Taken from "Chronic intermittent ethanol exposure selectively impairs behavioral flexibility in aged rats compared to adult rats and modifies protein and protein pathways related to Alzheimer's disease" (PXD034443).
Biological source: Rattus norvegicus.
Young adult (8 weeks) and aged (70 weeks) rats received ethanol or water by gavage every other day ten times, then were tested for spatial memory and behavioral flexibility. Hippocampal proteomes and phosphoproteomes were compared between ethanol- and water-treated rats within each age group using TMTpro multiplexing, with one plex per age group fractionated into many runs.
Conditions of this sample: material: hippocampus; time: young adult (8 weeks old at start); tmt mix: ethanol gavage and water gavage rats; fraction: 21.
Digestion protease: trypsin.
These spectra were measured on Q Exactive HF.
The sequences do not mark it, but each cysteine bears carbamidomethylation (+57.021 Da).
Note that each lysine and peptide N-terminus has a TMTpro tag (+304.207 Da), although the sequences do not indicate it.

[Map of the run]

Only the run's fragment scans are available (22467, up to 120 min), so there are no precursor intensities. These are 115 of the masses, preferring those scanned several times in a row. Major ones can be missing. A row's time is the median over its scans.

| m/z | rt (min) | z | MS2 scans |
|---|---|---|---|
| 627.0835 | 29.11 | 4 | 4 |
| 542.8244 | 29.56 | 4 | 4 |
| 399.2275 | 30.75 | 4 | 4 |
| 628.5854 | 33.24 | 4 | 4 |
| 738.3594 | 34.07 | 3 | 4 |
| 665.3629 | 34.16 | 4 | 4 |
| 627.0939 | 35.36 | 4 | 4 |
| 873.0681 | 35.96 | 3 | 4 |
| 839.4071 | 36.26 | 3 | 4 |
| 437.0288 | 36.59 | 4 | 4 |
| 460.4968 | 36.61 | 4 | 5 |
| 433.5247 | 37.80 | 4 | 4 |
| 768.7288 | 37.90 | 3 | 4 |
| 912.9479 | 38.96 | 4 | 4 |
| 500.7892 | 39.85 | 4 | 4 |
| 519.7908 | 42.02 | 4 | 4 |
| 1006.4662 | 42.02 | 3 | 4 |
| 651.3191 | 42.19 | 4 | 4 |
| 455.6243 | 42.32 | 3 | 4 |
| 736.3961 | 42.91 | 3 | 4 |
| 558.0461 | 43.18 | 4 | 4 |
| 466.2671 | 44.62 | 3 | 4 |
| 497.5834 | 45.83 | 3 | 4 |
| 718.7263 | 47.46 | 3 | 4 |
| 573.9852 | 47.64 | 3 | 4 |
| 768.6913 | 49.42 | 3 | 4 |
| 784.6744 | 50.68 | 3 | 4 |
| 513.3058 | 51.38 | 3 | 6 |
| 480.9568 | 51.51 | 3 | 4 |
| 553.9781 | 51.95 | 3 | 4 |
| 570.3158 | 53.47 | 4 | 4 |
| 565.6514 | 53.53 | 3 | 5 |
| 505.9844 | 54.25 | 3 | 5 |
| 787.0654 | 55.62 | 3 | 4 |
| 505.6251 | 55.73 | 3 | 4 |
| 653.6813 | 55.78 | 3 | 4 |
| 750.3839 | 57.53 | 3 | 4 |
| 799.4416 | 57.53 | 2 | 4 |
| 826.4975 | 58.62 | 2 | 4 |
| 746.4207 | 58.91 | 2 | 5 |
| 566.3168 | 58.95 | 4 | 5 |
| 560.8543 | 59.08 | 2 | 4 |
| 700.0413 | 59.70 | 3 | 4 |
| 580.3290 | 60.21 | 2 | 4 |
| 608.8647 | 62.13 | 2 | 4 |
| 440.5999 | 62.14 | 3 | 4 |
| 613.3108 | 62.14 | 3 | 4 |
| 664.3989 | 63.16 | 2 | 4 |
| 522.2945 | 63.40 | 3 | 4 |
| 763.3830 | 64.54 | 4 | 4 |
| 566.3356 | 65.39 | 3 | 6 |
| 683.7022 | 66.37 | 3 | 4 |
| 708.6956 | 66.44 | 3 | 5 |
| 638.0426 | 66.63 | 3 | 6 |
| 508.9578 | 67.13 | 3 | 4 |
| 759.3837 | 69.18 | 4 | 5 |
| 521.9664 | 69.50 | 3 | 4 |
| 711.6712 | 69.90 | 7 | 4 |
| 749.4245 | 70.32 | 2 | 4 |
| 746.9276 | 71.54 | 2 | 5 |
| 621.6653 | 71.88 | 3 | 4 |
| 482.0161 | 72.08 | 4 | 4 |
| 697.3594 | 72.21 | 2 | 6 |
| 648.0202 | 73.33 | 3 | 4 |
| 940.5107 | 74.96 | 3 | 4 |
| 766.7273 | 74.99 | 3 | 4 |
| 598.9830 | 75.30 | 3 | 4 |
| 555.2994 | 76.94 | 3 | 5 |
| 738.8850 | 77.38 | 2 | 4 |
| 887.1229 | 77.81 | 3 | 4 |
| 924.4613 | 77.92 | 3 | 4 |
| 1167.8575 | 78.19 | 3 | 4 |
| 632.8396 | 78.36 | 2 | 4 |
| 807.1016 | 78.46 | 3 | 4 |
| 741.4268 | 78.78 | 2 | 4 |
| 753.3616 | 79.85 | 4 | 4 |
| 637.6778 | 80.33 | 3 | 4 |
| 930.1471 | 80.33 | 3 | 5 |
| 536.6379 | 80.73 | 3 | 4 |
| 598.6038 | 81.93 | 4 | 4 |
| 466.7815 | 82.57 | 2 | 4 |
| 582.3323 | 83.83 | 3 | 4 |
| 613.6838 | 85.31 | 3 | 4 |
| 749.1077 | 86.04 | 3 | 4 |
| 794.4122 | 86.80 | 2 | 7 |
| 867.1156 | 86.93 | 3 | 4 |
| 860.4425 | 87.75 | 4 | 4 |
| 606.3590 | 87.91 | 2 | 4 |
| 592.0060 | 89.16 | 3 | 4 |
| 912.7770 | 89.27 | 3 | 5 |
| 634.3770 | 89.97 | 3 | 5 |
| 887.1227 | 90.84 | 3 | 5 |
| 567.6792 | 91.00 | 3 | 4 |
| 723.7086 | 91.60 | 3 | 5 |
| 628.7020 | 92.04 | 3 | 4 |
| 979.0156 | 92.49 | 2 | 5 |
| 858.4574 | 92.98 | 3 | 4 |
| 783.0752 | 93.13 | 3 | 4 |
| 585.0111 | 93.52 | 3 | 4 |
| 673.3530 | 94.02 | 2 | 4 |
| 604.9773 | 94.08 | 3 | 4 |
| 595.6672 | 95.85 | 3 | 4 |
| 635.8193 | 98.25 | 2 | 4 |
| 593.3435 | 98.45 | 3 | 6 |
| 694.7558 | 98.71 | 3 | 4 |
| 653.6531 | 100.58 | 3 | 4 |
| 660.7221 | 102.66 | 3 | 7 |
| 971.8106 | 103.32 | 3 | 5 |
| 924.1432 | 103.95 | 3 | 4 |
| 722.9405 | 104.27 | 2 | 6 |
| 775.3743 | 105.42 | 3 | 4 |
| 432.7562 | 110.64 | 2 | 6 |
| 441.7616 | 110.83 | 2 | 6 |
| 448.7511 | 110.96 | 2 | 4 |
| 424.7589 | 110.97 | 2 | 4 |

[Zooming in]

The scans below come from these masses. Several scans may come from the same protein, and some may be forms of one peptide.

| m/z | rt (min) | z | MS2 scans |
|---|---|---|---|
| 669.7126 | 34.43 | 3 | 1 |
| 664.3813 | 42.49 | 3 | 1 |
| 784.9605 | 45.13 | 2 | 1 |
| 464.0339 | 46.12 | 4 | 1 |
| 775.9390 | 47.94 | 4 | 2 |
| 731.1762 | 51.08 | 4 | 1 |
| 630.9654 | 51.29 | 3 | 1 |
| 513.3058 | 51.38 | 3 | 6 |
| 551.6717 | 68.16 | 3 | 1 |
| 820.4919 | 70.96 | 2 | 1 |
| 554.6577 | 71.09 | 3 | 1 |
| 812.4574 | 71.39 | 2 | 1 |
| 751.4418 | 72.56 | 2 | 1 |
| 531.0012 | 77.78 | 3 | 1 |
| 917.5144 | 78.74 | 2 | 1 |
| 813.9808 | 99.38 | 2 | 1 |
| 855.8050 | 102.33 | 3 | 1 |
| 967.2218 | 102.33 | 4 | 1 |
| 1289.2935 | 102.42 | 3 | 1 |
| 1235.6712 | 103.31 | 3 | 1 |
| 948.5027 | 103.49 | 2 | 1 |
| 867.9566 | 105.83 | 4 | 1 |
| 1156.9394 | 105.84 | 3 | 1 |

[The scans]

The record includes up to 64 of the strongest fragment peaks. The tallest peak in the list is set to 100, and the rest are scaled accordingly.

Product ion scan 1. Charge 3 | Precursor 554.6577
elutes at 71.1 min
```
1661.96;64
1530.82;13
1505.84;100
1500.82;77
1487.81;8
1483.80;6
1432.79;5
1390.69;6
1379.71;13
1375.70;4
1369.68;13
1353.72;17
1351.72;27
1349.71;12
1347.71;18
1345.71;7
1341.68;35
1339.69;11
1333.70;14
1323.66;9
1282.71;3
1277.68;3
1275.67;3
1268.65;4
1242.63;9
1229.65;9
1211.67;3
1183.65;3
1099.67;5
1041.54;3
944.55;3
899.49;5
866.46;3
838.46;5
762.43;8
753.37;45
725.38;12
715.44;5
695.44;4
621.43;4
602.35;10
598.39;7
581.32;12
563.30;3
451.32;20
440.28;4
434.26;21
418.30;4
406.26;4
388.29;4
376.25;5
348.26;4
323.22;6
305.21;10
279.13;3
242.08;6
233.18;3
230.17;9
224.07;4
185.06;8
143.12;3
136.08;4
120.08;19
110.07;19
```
Matched peaks: none made
Sequence: not identified

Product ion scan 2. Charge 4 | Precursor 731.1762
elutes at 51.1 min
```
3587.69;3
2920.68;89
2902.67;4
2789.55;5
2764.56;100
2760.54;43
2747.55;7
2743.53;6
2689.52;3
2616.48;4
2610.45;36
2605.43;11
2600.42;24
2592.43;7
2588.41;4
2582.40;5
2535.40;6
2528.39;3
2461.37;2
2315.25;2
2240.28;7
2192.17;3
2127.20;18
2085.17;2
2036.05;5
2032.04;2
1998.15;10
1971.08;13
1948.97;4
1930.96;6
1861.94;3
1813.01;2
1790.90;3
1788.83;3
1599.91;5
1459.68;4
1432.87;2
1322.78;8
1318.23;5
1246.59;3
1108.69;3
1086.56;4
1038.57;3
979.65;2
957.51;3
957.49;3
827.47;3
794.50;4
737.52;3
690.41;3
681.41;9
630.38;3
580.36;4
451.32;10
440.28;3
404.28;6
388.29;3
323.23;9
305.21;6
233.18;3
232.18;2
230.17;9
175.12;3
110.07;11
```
Matched peaks: y1 (451.32) | y2 (580.36) | y3 (681.41) | y4 (794.50) | y6 (1038.57) | y8 (1599.91) | b1 (737.52) | b3 (979.65) | b4 (1108.69) | b6 (1322.78) | cleaved tag (305.21)
Sequence: KIEEVDKEDEITEK
Reliability: 0.90

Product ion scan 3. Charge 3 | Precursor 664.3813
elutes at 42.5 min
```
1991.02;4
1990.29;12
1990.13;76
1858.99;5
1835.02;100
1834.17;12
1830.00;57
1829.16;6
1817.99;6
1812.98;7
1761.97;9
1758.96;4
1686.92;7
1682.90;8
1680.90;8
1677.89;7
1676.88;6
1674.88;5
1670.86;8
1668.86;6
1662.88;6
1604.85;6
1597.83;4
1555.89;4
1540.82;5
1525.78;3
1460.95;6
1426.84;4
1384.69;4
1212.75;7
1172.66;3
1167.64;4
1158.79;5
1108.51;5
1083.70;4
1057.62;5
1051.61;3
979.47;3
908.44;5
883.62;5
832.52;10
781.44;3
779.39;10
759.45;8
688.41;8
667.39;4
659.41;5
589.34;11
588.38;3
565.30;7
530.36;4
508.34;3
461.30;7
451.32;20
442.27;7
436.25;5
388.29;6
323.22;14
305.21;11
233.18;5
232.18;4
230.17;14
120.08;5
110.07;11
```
Matched peaks: y1 (451.32) | y2 (883.62) | y4 (1083.70) | y5 (1212.75) | y7 (1426.84) | y8 (1555.89) | b1 (436.25) | b2 (565.30) | b4 (779.39) | b5 (908.44) | b6 (979.47) | b7 (1108.51) | b8 (1540.82) | cleaved tag (305.21)
Sequence: MEVDEAEKK
Reliability: 0.90

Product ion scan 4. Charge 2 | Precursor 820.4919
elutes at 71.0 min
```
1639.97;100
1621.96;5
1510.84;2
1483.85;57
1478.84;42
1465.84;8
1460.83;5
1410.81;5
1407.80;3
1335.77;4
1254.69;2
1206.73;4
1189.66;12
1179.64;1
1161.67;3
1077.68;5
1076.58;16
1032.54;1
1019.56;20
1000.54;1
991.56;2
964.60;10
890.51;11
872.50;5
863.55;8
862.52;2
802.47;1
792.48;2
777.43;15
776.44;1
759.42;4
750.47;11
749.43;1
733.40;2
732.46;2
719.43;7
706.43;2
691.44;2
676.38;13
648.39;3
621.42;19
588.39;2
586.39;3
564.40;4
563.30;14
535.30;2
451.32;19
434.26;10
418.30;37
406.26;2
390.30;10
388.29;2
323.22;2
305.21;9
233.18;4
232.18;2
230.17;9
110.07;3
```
Matched peaks: y1 (451.32) | y2 (564.40) | y3 (621.42) | y4 (750.47) | y5 (863.55) | y6 (964.60) | y7 (1077.68) | y8 (1206.73) | b1 (434.26) | b2 (563.30) | b3 (676.38) | b4 (777.43) | b5 (890.51) | b6 (1019.56) | b7 (1076.58) | b8 (1189.66) | y4-H2O (732.46) | b4-H2O (759.42) | b5-H2O (872.50) | a1 (406.26) | a2 (535.30) | a3 (648.39) | a4 (749.43) | a5 (862.52) | a6 (991.56) | a8 (1161.67) | parent (1639.97) | cleaved tag (305.21)
Sequence: EELTLEGIK
Reliability: 0.99

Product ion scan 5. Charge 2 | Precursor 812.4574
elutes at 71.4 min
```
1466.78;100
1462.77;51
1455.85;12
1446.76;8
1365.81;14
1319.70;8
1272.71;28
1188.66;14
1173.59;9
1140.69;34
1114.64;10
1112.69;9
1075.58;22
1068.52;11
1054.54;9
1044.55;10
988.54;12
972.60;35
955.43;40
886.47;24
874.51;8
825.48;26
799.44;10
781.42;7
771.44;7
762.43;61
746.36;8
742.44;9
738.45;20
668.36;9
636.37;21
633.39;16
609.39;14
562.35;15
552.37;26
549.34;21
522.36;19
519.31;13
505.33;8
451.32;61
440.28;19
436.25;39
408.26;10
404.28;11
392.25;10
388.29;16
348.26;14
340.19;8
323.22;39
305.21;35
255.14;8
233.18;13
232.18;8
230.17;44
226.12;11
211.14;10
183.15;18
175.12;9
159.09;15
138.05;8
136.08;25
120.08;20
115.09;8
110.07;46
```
Matched peaks: y1 (451.32) | y2 (552.37) | y3 (738.45) | y4 (825.48) | y5 (988.54) | y6 (1075.58) | y7 (1188.66) | b1 (436.25) | b2 (549.34) | b3 (636.37) | b4 (799.44) | b5 (886.47) | b7 (1173.59) | b4-H2O (781.42) | b6-H2O (1054.54) | a1 (408.26) | a4 (771.44) | imm. Y (136.08) | imm. W (159.09) | cleaved tag (305.21)
Sequence: MISYSWTK
Reliability: 0.99

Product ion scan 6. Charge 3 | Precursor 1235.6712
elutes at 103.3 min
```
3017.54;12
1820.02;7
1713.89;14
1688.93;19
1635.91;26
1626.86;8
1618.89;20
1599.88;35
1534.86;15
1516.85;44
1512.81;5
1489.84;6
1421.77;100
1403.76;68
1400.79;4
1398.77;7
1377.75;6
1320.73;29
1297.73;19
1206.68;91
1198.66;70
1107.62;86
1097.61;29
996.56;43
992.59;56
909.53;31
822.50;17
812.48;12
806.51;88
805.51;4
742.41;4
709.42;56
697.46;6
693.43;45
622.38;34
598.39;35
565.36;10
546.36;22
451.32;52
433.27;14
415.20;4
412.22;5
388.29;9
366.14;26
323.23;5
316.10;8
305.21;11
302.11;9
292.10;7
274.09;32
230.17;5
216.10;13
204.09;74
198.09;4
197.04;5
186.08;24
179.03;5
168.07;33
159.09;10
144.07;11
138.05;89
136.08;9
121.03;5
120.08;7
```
Matched peaks: y1 (451.32) | y2 (565.36) | y3 (622.38) | y4 (709.42) | y5 (822.50) | y6 (909.53) | y7 (996.56) | y8 (1097.61) | y9 (1198.66) | y10 (1297.73) | y11 (1398.77) | y12 (1512.81) | y13 (1626.86) | y14 (1713.89) | b1 (433.27) | b2 (546.36) | b3 (693.43) | b4 (806.51) | b5 (992.59) | b6 (1107.62) | b7 (1206.68) | b8 (1320.73) | b9 (1421.77) | b10 (1534.86) | b11 (1635.91) | b13 (1820.02) | b9-H2O (1403.76) | b10-H2O (1516.85) | b11-NH3 (1618.89) | b12-H2O (1688.93) | internal-NT-H2O (198.09) | internal-NT (216.10) | internal-WD (302.11) | internal-LWD (415.20) | imm. F (120.08) | imm. W (159.09) | cleaved tag (305.21)
Sequence: QIFLWDVNTLTALTASNNTVTTSSLSGNK
Reliability: 0.99

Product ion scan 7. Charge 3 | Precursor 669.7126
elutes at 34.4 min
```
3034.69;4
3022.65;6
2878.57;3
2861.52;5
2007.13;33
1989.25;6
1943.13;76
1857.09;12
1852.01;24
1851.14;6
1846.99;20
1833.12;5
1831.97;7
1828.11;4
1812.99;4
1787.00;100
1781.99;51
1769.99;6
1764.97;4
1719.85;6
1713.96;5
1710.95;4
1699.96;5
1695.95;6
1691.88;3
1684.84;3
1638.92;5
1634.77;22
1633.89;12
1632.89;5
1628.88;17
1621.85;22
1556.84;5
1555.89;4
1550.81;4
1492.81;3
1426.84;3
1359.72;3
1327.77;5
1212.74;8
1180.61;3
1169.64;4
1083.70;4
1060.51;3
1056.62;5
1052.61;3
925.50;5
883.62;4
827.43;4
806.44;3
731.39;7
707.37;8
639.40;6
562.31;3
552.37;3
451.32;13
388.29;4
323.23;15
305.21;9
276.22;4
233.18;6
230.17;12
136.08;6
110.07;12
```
Relative to scan 3, this peptide measures about 15.99 Da heavier. The peaks in common include that scan's y1, y2, y4, y5, y7 and y8.
Matched peaks: y1 (451.32) | y2 (883.62) | y4 (1083.70) | y5 (1212.74) | y6 (1327.77) | y7 (1426.84) | y8 (1555.89) | b4-CH4SO (731.39) | b7-CH4SO (1060.51) | b8-CH4SO (1492.81) | parent (2007.13) | cleaved tag (305.21)
Sequence: M[Oxidation]EVDEAEKK
Reliability: 0.90

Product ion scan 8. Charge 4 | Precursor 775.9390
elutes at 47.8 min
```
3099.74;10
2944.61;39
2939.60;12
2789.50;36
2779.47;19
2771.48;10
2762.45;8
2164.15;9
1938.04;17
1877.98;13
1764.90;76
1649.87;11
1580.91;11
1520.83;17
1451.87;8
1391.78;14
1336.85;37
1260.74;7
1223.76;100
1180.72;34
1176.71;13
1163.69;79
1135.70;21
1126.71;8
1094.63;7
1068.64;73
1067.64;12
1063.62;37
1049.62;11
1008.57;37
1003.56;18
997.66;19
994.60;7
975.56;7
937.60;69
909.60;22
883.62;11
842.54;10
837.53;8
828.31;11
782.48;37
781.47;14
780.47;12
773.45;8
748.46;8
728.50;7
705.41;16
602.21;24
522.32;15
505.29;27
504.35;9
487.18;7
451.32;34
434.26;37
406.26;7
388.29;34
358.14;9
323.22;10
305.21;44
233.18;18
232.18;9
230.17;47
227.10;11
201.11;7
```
Matched peaks: y1 (451.32) | y2 (883.62) | y3 (997.66) | y4 (1126.71) | y5 (1223.76) | y6 (1336.85) | y7 (1451.87) | y8 (1580.91) | y11 (1938.04) | y13 (2164.15) | b1 (434.26) | b2 (505.29) | b3 (937.60) | b5 (1163.69) | b6 (1260.74) | b7 (1391.78) | b8 (1520.83) | b9 (1649.87) | b10 (1764.90) | b11 (1877.98) | a1 (406.26) | a3 (909.60) | a5 (1135.70) | internal-PE (227.10) | internal-EPM (358.14) | internal-EPME (487.18) | internal-AK (504.35) | internal-PMEED (602.21) | internal-PENK (773.45) | cleaved tag (305.21)
Sequence: EAKPEPMEEDLPENKK
Reliability: 0.99

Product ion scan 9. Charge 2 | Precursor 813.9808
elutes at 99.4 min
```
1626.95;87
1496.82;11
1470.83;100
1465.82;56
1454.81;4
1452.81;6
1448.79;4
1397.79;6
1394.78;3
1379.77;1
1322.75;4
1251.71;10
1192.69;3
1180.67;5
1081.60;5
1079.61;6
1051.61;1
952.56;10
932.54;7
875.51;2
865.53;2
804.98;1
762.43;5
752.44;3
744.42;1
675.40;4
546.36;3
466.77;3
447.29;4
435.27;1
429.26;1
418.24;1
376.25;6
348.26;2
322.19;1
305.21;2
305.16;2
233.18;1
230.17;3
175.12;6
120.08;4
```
Matched peaks: y1 (175.12) | y2 (322.19) | y3 (435.27) | y6 (752.44) | y7 (865.53) | y8 (952.56) | y9 (1081.60) | y10 (1180.67) | y11 (1251.71) | b1 (376.25) | b2 (447.29) | b3 (546.36) | b4 (675.40) | b5 (762.43) | b6 (875.51) | b7 (932.54) | b8 (1079.61) | b9 (1192.69) | y2-NH3 (305.16) | y3-NH3 (418.24) | b5-H2O (744.42) | a1 (348.26) | a8 (1051.61) | parent-H2O(2+) (804.98) | parent (1626.95) | imm. F (120.08) | cleaved tag (305.21)
Sequence: AAVESLGFILFR
Reliability: 0.99

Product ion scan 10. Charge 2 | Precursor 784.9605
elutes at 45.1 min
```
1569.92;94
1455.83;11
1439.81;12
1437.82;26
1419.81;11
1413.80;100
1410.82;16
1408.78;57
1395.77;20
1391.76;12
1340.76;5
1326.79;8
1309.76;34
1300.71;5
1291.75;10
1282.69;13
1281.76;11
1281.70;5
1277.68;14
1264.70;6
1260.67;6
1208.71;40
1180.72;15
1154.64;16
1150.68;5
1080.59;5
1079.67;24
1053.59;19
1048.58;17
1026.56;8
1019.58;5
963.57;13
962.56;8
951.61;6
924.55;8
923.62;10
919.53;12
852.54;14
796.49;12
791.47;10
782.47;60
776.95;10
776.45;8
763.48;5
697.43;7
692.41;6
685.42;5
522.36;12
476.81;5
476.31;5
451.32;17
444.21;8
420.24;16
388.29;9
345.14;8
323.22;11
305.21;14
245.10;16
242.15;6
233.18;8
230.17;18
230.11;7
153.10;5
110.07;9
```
Matched peaks: b1 (420.24) | b2 (852.54) | b3 (951.61) | b4 (1079.67) | b5 (1208.71) | b6 (1309.76) | b7 (1437.82) | y2-H2O (242.15) | b6-H2O (1291.75) | b7-H2O (1419.81) | a3 (923.62) | a5 (1180.72) | a6 (1281.76) | parent-NH3(2+) (776.45) | cleaved tag (305.21)
Sequence: DKVQETQI
Reliability: 0.85
Other possibilities: none of these, 0.15

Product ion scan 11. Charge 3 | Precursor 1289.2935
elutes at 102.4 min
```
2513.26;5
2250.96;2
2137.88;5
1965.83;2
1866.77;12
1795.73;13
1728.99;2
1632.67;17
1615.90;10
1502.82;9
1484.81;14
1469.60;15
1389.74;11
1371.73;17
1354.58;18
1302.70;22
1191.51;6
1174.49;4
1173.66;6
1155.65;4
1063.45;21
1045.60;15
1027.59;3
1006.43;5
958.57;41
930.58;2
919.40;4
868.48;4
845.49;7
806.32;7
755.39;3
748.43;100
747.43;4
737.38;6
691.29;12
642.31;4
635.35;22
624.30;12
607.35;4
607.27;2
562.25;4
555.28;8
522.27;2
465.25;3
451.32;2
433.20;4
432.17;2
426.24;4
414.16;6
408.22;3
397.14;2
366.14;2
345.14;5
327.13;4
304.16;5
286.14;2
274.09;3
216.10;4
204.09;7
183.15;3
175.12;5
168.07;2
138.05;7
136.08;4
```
Matched peaks: y1 (175.12) | y2 (304.16) | y3 (433.20) | y4 (562.25) | y5 (691.29) | y6 (806.32) | y7 (919.40) | y8 (1006.43) | y9 (1063.45) | y10 (1191.51) | y11 (1354.58) | y12 (1469.60) | y13 (1632.67) | y14 (1795.73) | y15 (1866.77) | y16 (1965.83) | y18 (2137.88) | y19 (2250.96) | b1 (465.25) | b2 (522.27) | b3 (635.35) | b4 (748.43) | b5 (845.49) | b6 (958.57) | b7 (1045.60) | b8 (1173.66) | b9 (1302.70) | b10 (1389.74) | b11 (1502.82) | b12 (1615.90) | b13 (1728.99) | y10-NH3 (1174.49) | b7-H2O (1027.59) | b8-H2O (1155.65) | b10-H2O (1371.73) | b11-H2O (1484.81) | a3 (607.35) | a6 (930.58) | internal-SQ (216.10) | internal-LGD (286.14) | internal-SQE-H2O (327.13) | internal-SQE (345.14) | internal-PISQ (426.24) | internal-SQES (432.17) | internal-PISQE (555.28) | internal-PISQES (642.31) | imm. Y (136.08)
Sequence: CGILPISQESLILGDVAYYDYQGSLDEEEER
Reliability: 0.99

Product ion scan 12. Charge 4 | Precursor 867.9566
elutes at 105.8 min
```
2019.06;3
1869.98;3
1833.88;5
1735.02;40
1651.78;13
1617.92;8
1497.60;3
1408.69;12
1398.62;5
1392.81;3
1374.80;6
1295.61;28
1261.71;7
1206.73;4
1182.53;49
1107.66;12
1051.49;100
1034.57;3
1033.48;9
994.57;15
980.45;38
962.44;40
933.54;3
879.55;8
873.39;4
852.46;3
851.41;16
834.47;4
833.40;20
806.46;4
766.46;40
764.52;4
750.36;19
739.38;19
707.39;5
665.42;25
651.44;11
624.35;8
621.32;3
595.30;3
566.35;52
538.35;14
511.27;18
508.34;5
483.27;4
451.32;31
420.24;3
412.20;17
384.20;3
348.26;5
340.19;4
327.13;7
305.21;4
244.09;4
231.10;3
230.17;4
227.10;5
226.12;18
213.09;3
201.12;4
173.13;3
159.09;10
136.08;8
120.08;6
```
Matched peaks: y1 (451.32) | y2 (566.35) | y3 (665.42) | y4 (766.46) | y5 (879.55) | y6 (994.57) | y7 (1107.66) | y8 (1206.73) | y9 (1392.81) | y11 (1617.92) | b1 (420.24) | b4 (621.32) | b5 (750.36) | b6 (851.41) | b7 (980.45) | b8 (1051.49) | b9 (1182.53) | b10 (1295.61) | b11 (1408.69) | b13 (1651.78) | y9-H2O (1374.80) | b6-H2O (833.40) | b7-H2O (962.44) | b8-H2O (1033.48) | b15-H2O (1833.88) | internal-TV-CO (173.13) | internal-TV (201.12) | internal-ET-H2O (213.09) | internal-PQ (226.12) | internal-ET (231.10) | internal-NE (244.09) | internal-PQW (412.20) | internal-VPQW (511.27) | internal-PQWVI (624.35) | internal-PQWVID (739.38) | imm. W (159.09) | cleaved tag (305.21)
Sequence: DSGGETEAMLLNETVPQWVIDITVDK
Reliability: 0.99

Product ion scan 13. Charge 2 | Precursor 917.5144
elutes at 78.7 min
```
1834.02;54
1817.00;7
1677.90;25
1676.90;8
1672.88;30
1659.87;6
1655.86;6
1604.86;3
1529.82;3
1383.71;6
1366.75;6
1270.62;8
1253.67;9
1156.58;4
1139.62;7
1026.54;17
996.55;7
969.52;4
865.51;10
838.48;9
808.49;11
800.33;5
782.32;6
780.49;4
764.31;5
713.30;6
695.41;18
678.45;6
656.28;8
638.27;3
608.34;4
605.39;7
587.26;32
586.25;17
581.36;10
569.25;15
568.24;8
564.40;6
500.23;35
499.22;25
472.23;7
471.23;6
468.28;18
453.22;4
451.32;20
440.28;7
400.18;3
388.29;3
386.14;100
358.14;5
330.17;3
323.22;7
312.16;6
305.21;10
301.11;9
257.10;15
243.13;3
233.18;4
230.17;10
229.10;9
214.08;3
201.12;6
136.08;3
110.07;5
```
Matched peaks: y1 (451.32) | y2 (564.40) | y3 (678.45) | y4 (838.48) | y5 (969.52) | y6 (1026.54) | y7 (1139.62) | y8 (1253.67) | y9 (1366.75) | b1 (468.28) | b2 (581.36) | b3 (695.41) | b4 (808.49) | b5 (865.51) | b6 (996.55) | b7 (1156.58) | b8 (1270.62) | b9 (1383.71) | a1 (440.28) | a4 (780.49) | parent (1834.02) | imm. Y (136.08) | cleaved tag (305.21)
Sequence: YLNLGMCNLK
Reliability: 0.60
Other possibilities: YLNLGMCNIK, 0.35

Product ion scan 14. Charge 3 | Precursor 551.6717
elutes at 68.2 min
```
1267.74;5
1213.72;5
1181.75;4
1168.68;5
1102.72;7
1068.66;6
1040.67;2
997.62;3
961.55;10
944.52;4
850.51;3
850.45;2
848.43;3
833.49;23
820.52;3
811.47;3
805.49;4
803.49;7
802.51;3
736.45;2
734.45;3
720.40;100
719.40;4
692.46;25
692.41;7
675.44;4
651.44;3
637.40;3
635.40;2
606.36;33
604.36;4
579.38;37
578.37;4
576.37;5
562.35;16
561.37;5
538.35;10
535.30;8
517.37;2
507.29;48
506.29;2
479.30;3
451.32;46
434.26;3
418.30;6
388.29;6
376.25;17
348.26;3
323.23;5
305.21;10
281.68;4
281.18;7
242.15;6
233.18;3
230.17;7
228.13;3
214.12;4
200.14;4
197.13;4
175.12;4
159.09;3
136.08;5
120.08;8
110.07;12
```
Matched peaks: y1 (451.32) | y2 (579.38) | y3 (692.46) | y4 (820.52) | b1 (376.25) | b2 (507.29) | b3 (606.36) | b4 (720.40) | b5 (833.49) | b6 (961.55) | y2-H2O (561.37) | y2-NH3 (562.35) | y2-NH3(2+) (281.68) | y3-NH3 (675.44) | y4-H2O (802.51) | y4-NH3 (803.49) | b6-NH3 (944.52) | a1 (348.26) | a2 (479.30) | a3 (578.37) | a4 (692.41) | a5 (805.49) | internal-NL-CO (200.14) | internal-VN (214.12) | internal-NL (228.13) | internal-LQ (242.15) | cleaved tag (305.21)
Sequence: AMVNLQIQK
Reliability: 0.99

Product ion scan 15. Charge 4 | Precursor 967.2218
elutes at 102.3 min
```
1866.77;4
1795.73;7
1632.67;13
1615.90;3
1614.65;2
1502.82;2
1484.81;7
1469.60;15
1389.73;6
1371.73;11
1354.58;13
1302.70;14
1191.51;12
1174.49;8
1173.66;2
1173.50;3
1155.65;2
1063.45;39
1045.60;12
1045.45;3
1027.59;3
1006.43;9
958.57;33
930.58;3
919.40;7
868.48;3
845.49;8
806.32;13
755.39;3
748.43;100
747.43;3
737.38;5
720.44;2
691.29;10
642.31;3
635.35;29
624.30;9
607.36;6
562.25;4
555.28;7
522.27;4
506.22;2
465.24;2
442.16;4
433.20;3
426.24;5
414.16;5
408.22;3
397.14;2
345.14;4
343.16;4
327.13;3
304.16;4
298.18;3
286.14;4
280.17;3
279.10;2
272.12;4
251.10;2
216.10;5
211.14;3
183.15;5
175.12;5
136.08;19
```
Same neutral mass as scan 11, at another charge and at about the same time. The peaks in common include that scan's y8, y9, y10, y11, y12, y13, y14 and y15.
Matched peaks: y1 (175.12) | y2 (304.16) | y3 (433.20) | y4 (562.25) | y5 (691.29) | y6 (806.32) | y7 (919.40) | y8 (1006.43) | y9 (1063.45) | y10 (1191.51) | y11 (1354.58) | y12 (1469.60) | y13 (1632.67) | y14 (1795.73) | y15 (1866.77) | b1 (465.24) | b2 (522.27) | b3 (635.35) | b4 (748.43) | b5 (845.49) | b6 (958.57) | b7 (1045.60) | b8 (1173.66) | b9 (1302.70) | b10 (1389.73) | b11 (1502.82) | b12 (1615.90) | y9-H2O (1045.45) | y10-H2O (1173.50) | y10-NH3 (1174.49) | y13-H2O (1614.65) | b7-H2O (1027.59) | b8-H2O (1155.65) | b10-H2O (1371.73) | b11-H2O (1484.81) | a3 (607.36) | a4 (720.44) | a6 (930.58) | internal-LP-CO (183.15) | internal-LP (211.14) | internal-SQ (216.10) | internal-YD-CO (251.10) | internal-GDV (272.12) | internal-YD (279.10) | internal-PIS-H2O (280.17) | internal-LGD (286.14) | internal-PIS (298.18) | internal-SQE-H2O (327.13) | internal-GDVA (343.16) | internal-SQE (345.14) | internal-PISQ (426.24) | internal-YYD (442.16) | internal-PISQE (555.28) | internal-PISQES (642.31) | imm. Y (136.08)
Sequence: CGILPISQESLILGDVAYYDYQGSLDEEEER
Reliability: 0.99

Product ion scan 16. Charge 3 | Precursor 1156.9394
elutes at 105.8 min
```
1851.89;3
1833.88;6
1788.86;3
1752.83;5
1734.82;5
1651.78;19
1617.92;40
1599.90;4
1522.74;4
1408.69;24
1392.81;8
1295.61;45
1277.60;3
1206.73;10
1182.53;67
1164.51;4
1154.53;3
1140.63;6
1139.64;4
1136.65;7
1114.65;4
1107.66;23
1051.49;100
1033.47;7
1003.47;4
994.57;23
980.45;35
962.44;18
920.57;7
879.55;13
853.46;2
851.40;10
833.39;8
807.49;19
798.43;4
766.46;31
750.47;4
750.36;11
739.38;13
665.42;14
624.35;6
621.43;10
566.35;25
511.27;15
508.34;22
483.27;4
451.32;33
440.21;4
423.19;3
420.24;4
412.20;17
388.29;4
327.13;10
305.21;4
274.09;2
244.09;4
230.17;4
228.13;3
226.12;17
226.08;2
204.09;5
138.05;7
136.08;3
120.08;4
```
Same neutral mass as scan 12, in a different charge state and at about the same time. Shared peaks include scan 12's y3, y4, y5, y6, y7, y8, y9 and y11.
Matched peaks: y1 (451.32) | y2 (566.35) | y3 (665.42) | y4 (766.46) | y5 (879.55) | y6 (994.57) | y7 (1107.66) | y8 (1206.73) | y9 (1392.81) | y11 (1617.92) | b1 (420.24) | b5 (750.36) | b6 (851.40) | b7 (980.45) | b8 (1051.49) | b9 (1182.53) | b10 (1295.61) | b11 (1408.69) | b12 (1522.74) | b13 (1651.78) | b14 (1752.83) | b15 (1851.89) | y11-H2O (1599.90) | b6-H2O (833.39) | b7-H2O (962.44) | b8-H2O (1033.47) | b9-H2O (1164.51) | b10-H2O (1277.60) | b14-H2O (1734.82) | b15-H2O (1833.88) | a9 (1154.53) | internal-NE-H2O (226.08) | internal-PQ (226.12) | internal-LN (228.13) | internal-NE (244.09) | internal-PQW (412.20) | internal-VPQW (511.27) | internal-PQWVI (624.35) | internal-PQWVID (739.38) | cleaved tag (305.21)
Sequence: DSGGETEAMLLNETVPQWVIDITVDK
Reliability: 0.99

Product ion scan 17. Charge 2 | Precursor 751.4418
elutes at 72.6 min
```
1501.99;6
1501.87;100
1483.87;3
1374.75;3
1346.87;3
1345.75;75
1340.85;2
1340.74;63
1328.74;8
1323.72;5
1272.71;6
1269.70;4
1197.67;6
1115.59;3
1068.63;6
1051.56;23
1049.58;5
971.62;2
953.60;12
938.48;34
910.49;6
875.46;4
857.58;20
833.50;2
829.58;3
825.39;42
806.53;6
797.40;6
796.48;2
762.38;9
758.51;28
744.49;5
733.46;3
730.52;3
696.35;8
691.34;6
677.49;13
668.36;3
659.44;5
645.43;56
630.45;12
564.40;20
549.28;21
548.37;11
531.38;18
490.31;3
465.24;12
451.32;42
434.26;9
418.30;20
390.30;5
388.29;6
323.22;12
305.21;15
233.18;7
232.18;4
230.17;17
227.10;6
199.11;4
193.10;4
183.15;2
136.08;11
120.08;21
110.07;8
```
Matched peaks: y1 (451.32) | y2 (564.40) | y3 (677.49) | y4 (806.53) | y5 (953.60) | y6 (1068.63) | b1 (434.26) | b2 (549.28) | b3 (696.35) | b4 (825.39) | b5 (938.48) | b6 (1051.56) | a3 (668.36) | a4 (797.40) | a5 (910.49) | parent (1501.87) | imm. F (120.08) | cleaved tag (305.21)
Sequence: EDFEILK
Reliability: 0.50
Other possibilities: EDFEIIK, 0.50

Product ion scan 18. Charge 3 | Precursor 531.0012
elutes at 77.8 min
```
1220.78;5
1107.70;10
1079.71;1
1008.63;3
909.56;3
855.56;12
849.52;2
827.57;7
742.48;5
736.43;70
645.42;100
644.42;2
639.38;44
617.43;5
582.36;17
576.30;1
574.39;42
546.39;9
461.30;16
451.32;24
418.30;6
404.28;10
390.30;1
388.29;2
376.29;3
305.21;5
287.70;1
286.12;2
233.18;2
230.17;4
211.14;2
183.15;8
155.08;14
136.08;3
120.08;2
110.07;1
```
Matched peaks: y1 (451.32) | y2 (582.36) | y3 (639.38) | y4 (736.43) | y5 (849.52) | b1 (404.28) | b2 (461.30) | b3 (574.39) | b4 (645.42) | b5 (742.48) | b6 (855.56) | a1 (376.29) | a3 (546.39) | a4 (617.43) | a6 (827.57) | internal-PG (155.08) | internal-PL-CO (183.15) | internal-PL (211.14) | internal-PGM (286.12) | cleaved tag (305.21)
Sequence: VGLAPLPGMK
Reliability: 0.99

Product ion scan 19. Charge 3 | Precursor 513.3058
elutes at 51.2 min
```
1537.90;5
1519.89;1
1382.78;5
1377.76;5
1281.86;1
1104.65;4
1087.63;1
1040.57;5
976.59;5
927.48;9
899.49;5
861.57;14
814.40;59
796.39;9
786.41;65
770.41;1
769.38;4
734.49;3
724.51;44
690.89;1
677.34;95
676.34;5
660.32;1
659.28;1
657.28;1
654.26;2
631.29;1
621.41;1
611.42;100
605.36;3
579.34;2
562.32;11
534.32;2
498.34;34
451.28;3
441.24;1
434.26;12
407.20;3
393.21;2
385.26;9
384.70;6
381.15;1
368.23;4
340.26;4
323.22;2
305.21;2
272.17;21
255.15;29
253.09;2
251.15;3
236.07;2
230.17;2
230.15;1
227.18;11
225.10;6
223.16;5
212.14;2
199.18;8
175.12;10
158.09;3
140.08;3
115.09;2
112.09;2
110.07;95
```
Matched peaks: y1 (175.12) | y2 (272.17) | y3 (385.26) | y4 (498.34) | y5 (611.42) | y6 (724.51) | y7 (861.57) | y8 (976.59) | y9 (1104.65) | b1 (434.26) | b2 (562.32) | b3 (677.34) | b4 (814.40) | b5 (927.48) | b6 (1040.57) | y1-NH3 (158.09) | y2-NH3 (255.15) | y3-NH3 (368.23) | y9-NH3 (1087.63) | b3-NH3 (660.32) | b4-H2O (796.39) | a2 (534.32) | a4 (786.41) | a5 (899.49) | parent (1537.90) | internal-II-CO (199.18) | internal-HI-CO (223.16) | internal-DH-CO (225.10) | internal-II (227.18) | internal-HI (251.15) | internal-DH (253.09) | internal-III (340.26) | internal-QDH (381.15) | imm. H (110.07) | imm. R-NH3 (112.09) | cleaved tag (305.21)
Sequence: EQDHIIIIPR
Reliability: 0.99

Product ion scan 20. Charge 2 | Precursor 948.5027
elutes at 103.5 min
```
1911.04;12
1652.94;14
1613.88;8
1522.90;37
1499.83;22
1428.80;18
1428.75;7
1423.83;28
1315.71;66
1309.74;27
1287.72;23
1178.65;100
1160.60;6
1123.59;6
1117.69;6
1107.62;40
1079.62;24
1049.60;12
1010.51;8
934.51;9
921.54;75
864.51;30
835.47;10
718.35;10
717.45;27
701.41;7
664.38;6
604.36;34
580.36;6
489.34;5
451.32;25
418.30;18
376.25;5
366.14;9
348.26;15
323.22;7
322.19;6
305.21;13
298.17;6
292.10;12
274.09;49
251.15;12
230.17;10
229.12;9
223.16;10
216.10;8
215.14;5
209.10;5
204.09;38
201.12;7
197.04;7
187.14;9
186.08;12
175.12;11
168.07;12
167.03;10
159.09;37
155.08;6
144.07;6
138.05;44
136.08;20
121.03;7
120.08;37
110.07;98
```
Matched peaks: y6 (718.35) | b1 (418.30) | b2 (489.34) | b3 (604.36) | b4 (717.45) | b5 (864.51) | b6 (921.54) | b7 (1107.62) | b8 (1178.65) | b9 (1315.71) | b10 (1428.80) | b11 (1499.83) | b12 (1613.88) | a7 (1079.62) | a9 (1287.72) | internal-DL-CO (201.12) | internal-AH (209.10) | internal-NT (216.10) | internal-HL-CO (223.16) | internal-DL (229.12) | internal-HL (251.15) | internal-AHL (322.19) | imm. H (110.07) | imm. F (120.08) | imm. Y (136.08) | imm. W (159.09) | cleaved tag (305.21)
Sequence: LADLFGWAHLANTY
Reliability: 0.99

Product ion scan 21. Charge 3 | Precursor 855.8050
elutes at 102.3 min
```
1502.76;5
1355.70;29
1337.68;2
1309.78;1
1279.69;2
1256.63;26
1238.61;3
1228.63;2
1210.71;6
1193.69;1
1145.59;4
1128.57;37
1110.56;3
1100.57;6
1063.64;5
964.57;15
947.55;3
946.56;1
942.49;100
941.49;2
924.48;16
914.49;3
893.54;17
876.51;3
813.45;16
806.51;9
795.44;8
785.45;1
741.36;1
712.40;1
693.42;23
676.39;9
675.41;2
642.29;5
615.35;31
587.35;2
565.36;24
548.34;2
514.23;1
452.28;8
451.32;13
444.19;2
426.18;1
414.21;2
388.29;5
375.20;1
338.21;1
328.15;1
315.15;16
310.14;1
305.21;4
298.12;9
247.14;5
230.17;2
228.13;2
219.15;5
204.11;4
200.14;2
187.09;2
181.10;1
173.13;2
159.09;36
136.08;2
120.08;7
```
Matched peaks: y1 (451.32) | y2 (565.36) | y3 (693.42) | y4 (806.51) | y5 (893.54) | y6 (964.57) | y7 (1063.64) | y8 (1210.71) | y9 (1309.78) | b1 (452.28) | b2 (615.35) | b3 (712.40) | b4 (813.45) | b5 (942.49) | b6 (1128.57) | b7 (1256.63) | b8 (1355.70) | b9 (1502.76) | y2-NH3 (548.34) | y3-H2O (675.41) | y3-NH3 (676.39) | y5-NH3 (876.51) | y6-H2O (946.56) | y6-NH3 (947.55) | y8-NH3 (1193.69) | b4-H2O (795.44) | b5-H2O (924.48) | b6-H2O (1110.56) | b7-H2O (1238.61) | b8-H2O (1337.68) | a2 (587.35) | a4 (785.45) | a5 (914.49) | a6 (1100.57) | a7 (1228.63) | internal-QV-CO (200.14) | internal-VF-CO (219.15) | internal-QV (228.13) | internal-VF (247.14) | internal-PTE-H2O (310.14) | internal-WQ (315.15) | internal-PTE (328.15) | internal-QVF (375.20) | internal-WQV (414.21) | internal-EWQ-H2O (426.18) | internal-EWQ (444.19) | internal-PTEW (514.23) | internal-PTEWQ (642.29) | internal-PTEWQV (741.36) | imm. F (120.08) | imm. Y (136.08) | imm. W (159.09) | cleaved tag (305.21)
Sequence: FYPTEWQVFVASLQNK
Reliability: 0.99

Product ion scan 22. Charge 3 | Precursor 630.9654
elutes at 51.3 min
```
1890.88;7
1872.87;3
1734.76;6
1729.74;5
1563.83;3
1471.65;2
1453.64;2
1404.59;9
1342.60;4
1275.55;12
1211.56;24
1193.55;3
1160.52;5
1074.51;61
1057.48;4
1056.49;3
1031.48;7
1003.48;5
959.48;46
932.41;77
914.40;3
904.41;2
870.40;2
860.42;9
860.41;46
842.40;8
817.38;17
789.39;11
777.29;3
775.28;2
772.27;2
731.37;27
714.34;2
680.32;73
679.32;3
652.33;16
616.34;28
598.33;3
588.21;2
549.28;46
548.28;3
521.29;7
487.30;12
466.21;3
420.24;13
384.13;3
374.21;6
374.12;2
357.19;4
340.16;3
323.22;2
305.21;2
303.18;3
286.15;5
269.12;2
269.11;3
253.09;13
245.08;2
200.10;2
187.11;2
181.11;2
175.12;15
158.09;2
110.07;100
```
Matched peaks: y1 (175.12) | y2 (303.18) | y3 (374.21) | y4 (487.30) | y5 (616.34) | y6 (731.37) | y7 (860.41) | y8 (959.48) | y9 (1074.51) | y10 (1211.56) | y11 (1342.60) | y12 (1471.65) | b1 (420.24) | b2 (549.28) | b3 (680.32) | b4 (817.38) | b5 (932.41) | b6 (1031.48) | b7 (1160.52) | b8 (1275.55) | b9 (1404.59) | y1-NH3 (158.09) | y2-NH3 (286.15) | y3-NH3 (357.19) | y5-H2O (598.33) | y6-NH3 (714.34) | y7-H2O (842.40) | y9-H2O (1056.49) | y9-NH3 (1057.48) | y10-H2O (1193.55) | y12-H2O (1453.64) | b5-H2O (914.40) | a2 (521.29) | a3 (652.33) | a4 (789.39) | a5 (904.41) | a6 (1003.48) | parent (1890.88) | internal-AQ (200.10) | internal-ED (245.08) | internal-HD (253.09) | internal-MH (269.11) | internal-EDE (374.12) | internal-MHD (384.13) | imm. H (110.07) | cleaved tag (305.21)
Sequence: DEMHDVEDELAQR
Reliability: 0.99

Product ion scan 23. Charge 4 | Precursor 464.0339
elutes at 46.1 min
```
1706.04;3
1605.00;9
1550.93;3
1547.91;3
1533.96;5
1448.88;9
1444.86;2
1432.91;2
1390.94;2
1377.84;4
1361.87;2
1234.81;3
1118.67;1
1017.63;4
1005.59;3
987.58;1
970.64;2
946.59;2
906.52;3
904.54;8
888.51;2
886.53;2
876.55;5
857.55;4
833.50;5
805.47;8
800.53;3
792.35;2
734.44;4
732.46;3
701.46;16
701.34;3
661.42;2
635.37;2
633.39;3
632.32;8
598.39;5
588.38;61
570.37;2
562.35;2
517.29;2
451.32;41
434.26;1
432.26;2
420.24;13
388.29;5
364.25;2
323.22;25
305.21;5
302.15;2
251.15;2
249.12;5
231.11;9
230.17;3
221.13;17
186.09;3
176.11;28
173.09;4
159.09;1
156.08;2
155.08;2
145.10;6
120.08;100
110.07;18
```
Matched peaks: y1 (451.32) | y2 (588.38) | y3 (701.46) | y4 (800.53) | y5 (857.55) | y6 (970.64) | y2-H2O (570.37) | internal-TA-CO (145.10) | internal-TA-H2O (155.08) | internal-TA (173.09) | internal-IH (251.15) | imm. H (110.07) | imm. F (120.08) | cleaved tag (305.21)
Sequence: FTATASLGVIHK
Reliability: 0.99

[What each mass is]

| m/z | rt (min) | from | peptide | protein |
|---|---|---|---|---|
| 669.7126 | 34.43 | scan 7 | M[Oxidation]EVDEAEKK | Psmd1 |
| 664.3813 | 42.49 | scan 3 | MEVDEAEKK | Psmd1 |
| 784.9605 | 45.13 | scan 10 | DKVQETQI | Lrrc4 |
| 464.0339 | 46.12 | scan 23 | FTATASLGVIHK | Psmd1 |
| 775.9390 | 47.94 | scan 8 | EAKPEPMEEDLPENKK | Stip1 |
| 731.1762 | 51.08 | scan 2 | KIEEVDKEDEITEK | Nop58 |
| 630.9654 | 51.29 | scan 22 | DEMHDVEDELAQR | Add3 |
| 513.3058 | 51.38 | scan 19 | EQDHIIIIPR | Add3 |
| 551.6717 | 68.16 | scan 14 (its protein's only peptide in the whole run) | AMVNLQIQK | Cisd1 (rests on one peptide) |
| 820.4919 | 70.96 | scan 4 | EELTLEGIK | Eif4a2 |
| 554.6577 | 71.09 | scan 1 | no label | - |
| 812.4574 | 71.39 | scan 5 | MISYSWTK | Ptprg |
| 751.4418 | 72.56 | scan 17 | EDFEILK (I or L uncertain) | Cdc42bpb (or a close relative) |
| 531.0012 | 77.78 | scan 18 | VGLAPLPGMK | Ptprg |
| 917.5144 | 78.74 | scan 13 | YLNLGMCNLK (I or L uncertain) | Lrrc4 (or a close relative) |
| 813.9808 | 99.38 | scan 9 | AAVESLGFILFR | Psmd1 |
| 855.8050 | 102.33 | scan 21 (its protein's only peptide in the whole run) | FYPTEWQVFVASLQNK | Nop16 (rests on one peptide) |
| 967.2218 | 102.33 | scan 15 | CGILPISQESLILGDVAYYDYQGSLDEEEER | Add3 |
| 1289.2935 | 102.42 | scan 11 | CGILPISQESLILGDVAYYDYQGSLDEEEER | Add3 |
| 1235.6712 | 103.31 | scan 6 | QIFLWDVNTLTALTASNNTVTTSSLSGNK | Wdr48 |
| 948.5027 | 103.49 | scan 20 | LADLFGWAHLANTY | Add3 |
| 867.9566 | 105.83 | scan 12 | DSGGETEAMLLNETVPQWVIDITVDK | Wdr48 |
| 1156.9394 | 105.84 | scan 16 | DSGGETEAMLLNETVPQWVIDITVDK | Wdr48 |

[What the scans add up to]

- Scans 3, 7, 9 and 23: 3 peptides of 26S proteasome non-ATPase regulatory subunit 1 (Psmd1, O88761). These scans cover residues 402-413, 617-628 and 854-862 of its 953 residues.
- Scans 5 and 18: 2 peptides of Receptor-type tyrosine-protein phosphatase gamma (Ptprg, F1LP13). These scans cover residues 382-389 and 1189-1198 of its 1442 residues.
- Scans 6, 12 and 16: 2 peptides of WD repeat-containing protein 48 (Wdr48, A6I3Y0). These scans cover residues 140-168 and 532-557 of its 712 residues.
- Scans 10 and 13: 2 peptides of Leucine-rich repeat-containing protein 4 (Lrrc4, Q45R42). These scans cover residues 199-208 and 645-652 of its 652 residues. 1 of the peptides could also come from a close relative.
- Scans 11, 15, 19, 20 and 22: 4 peptides of Gamma-adducin (Add3, Q62847). These scans cover residues 147-160, 168-177, 245-275 and 632-644 of its 705 residues.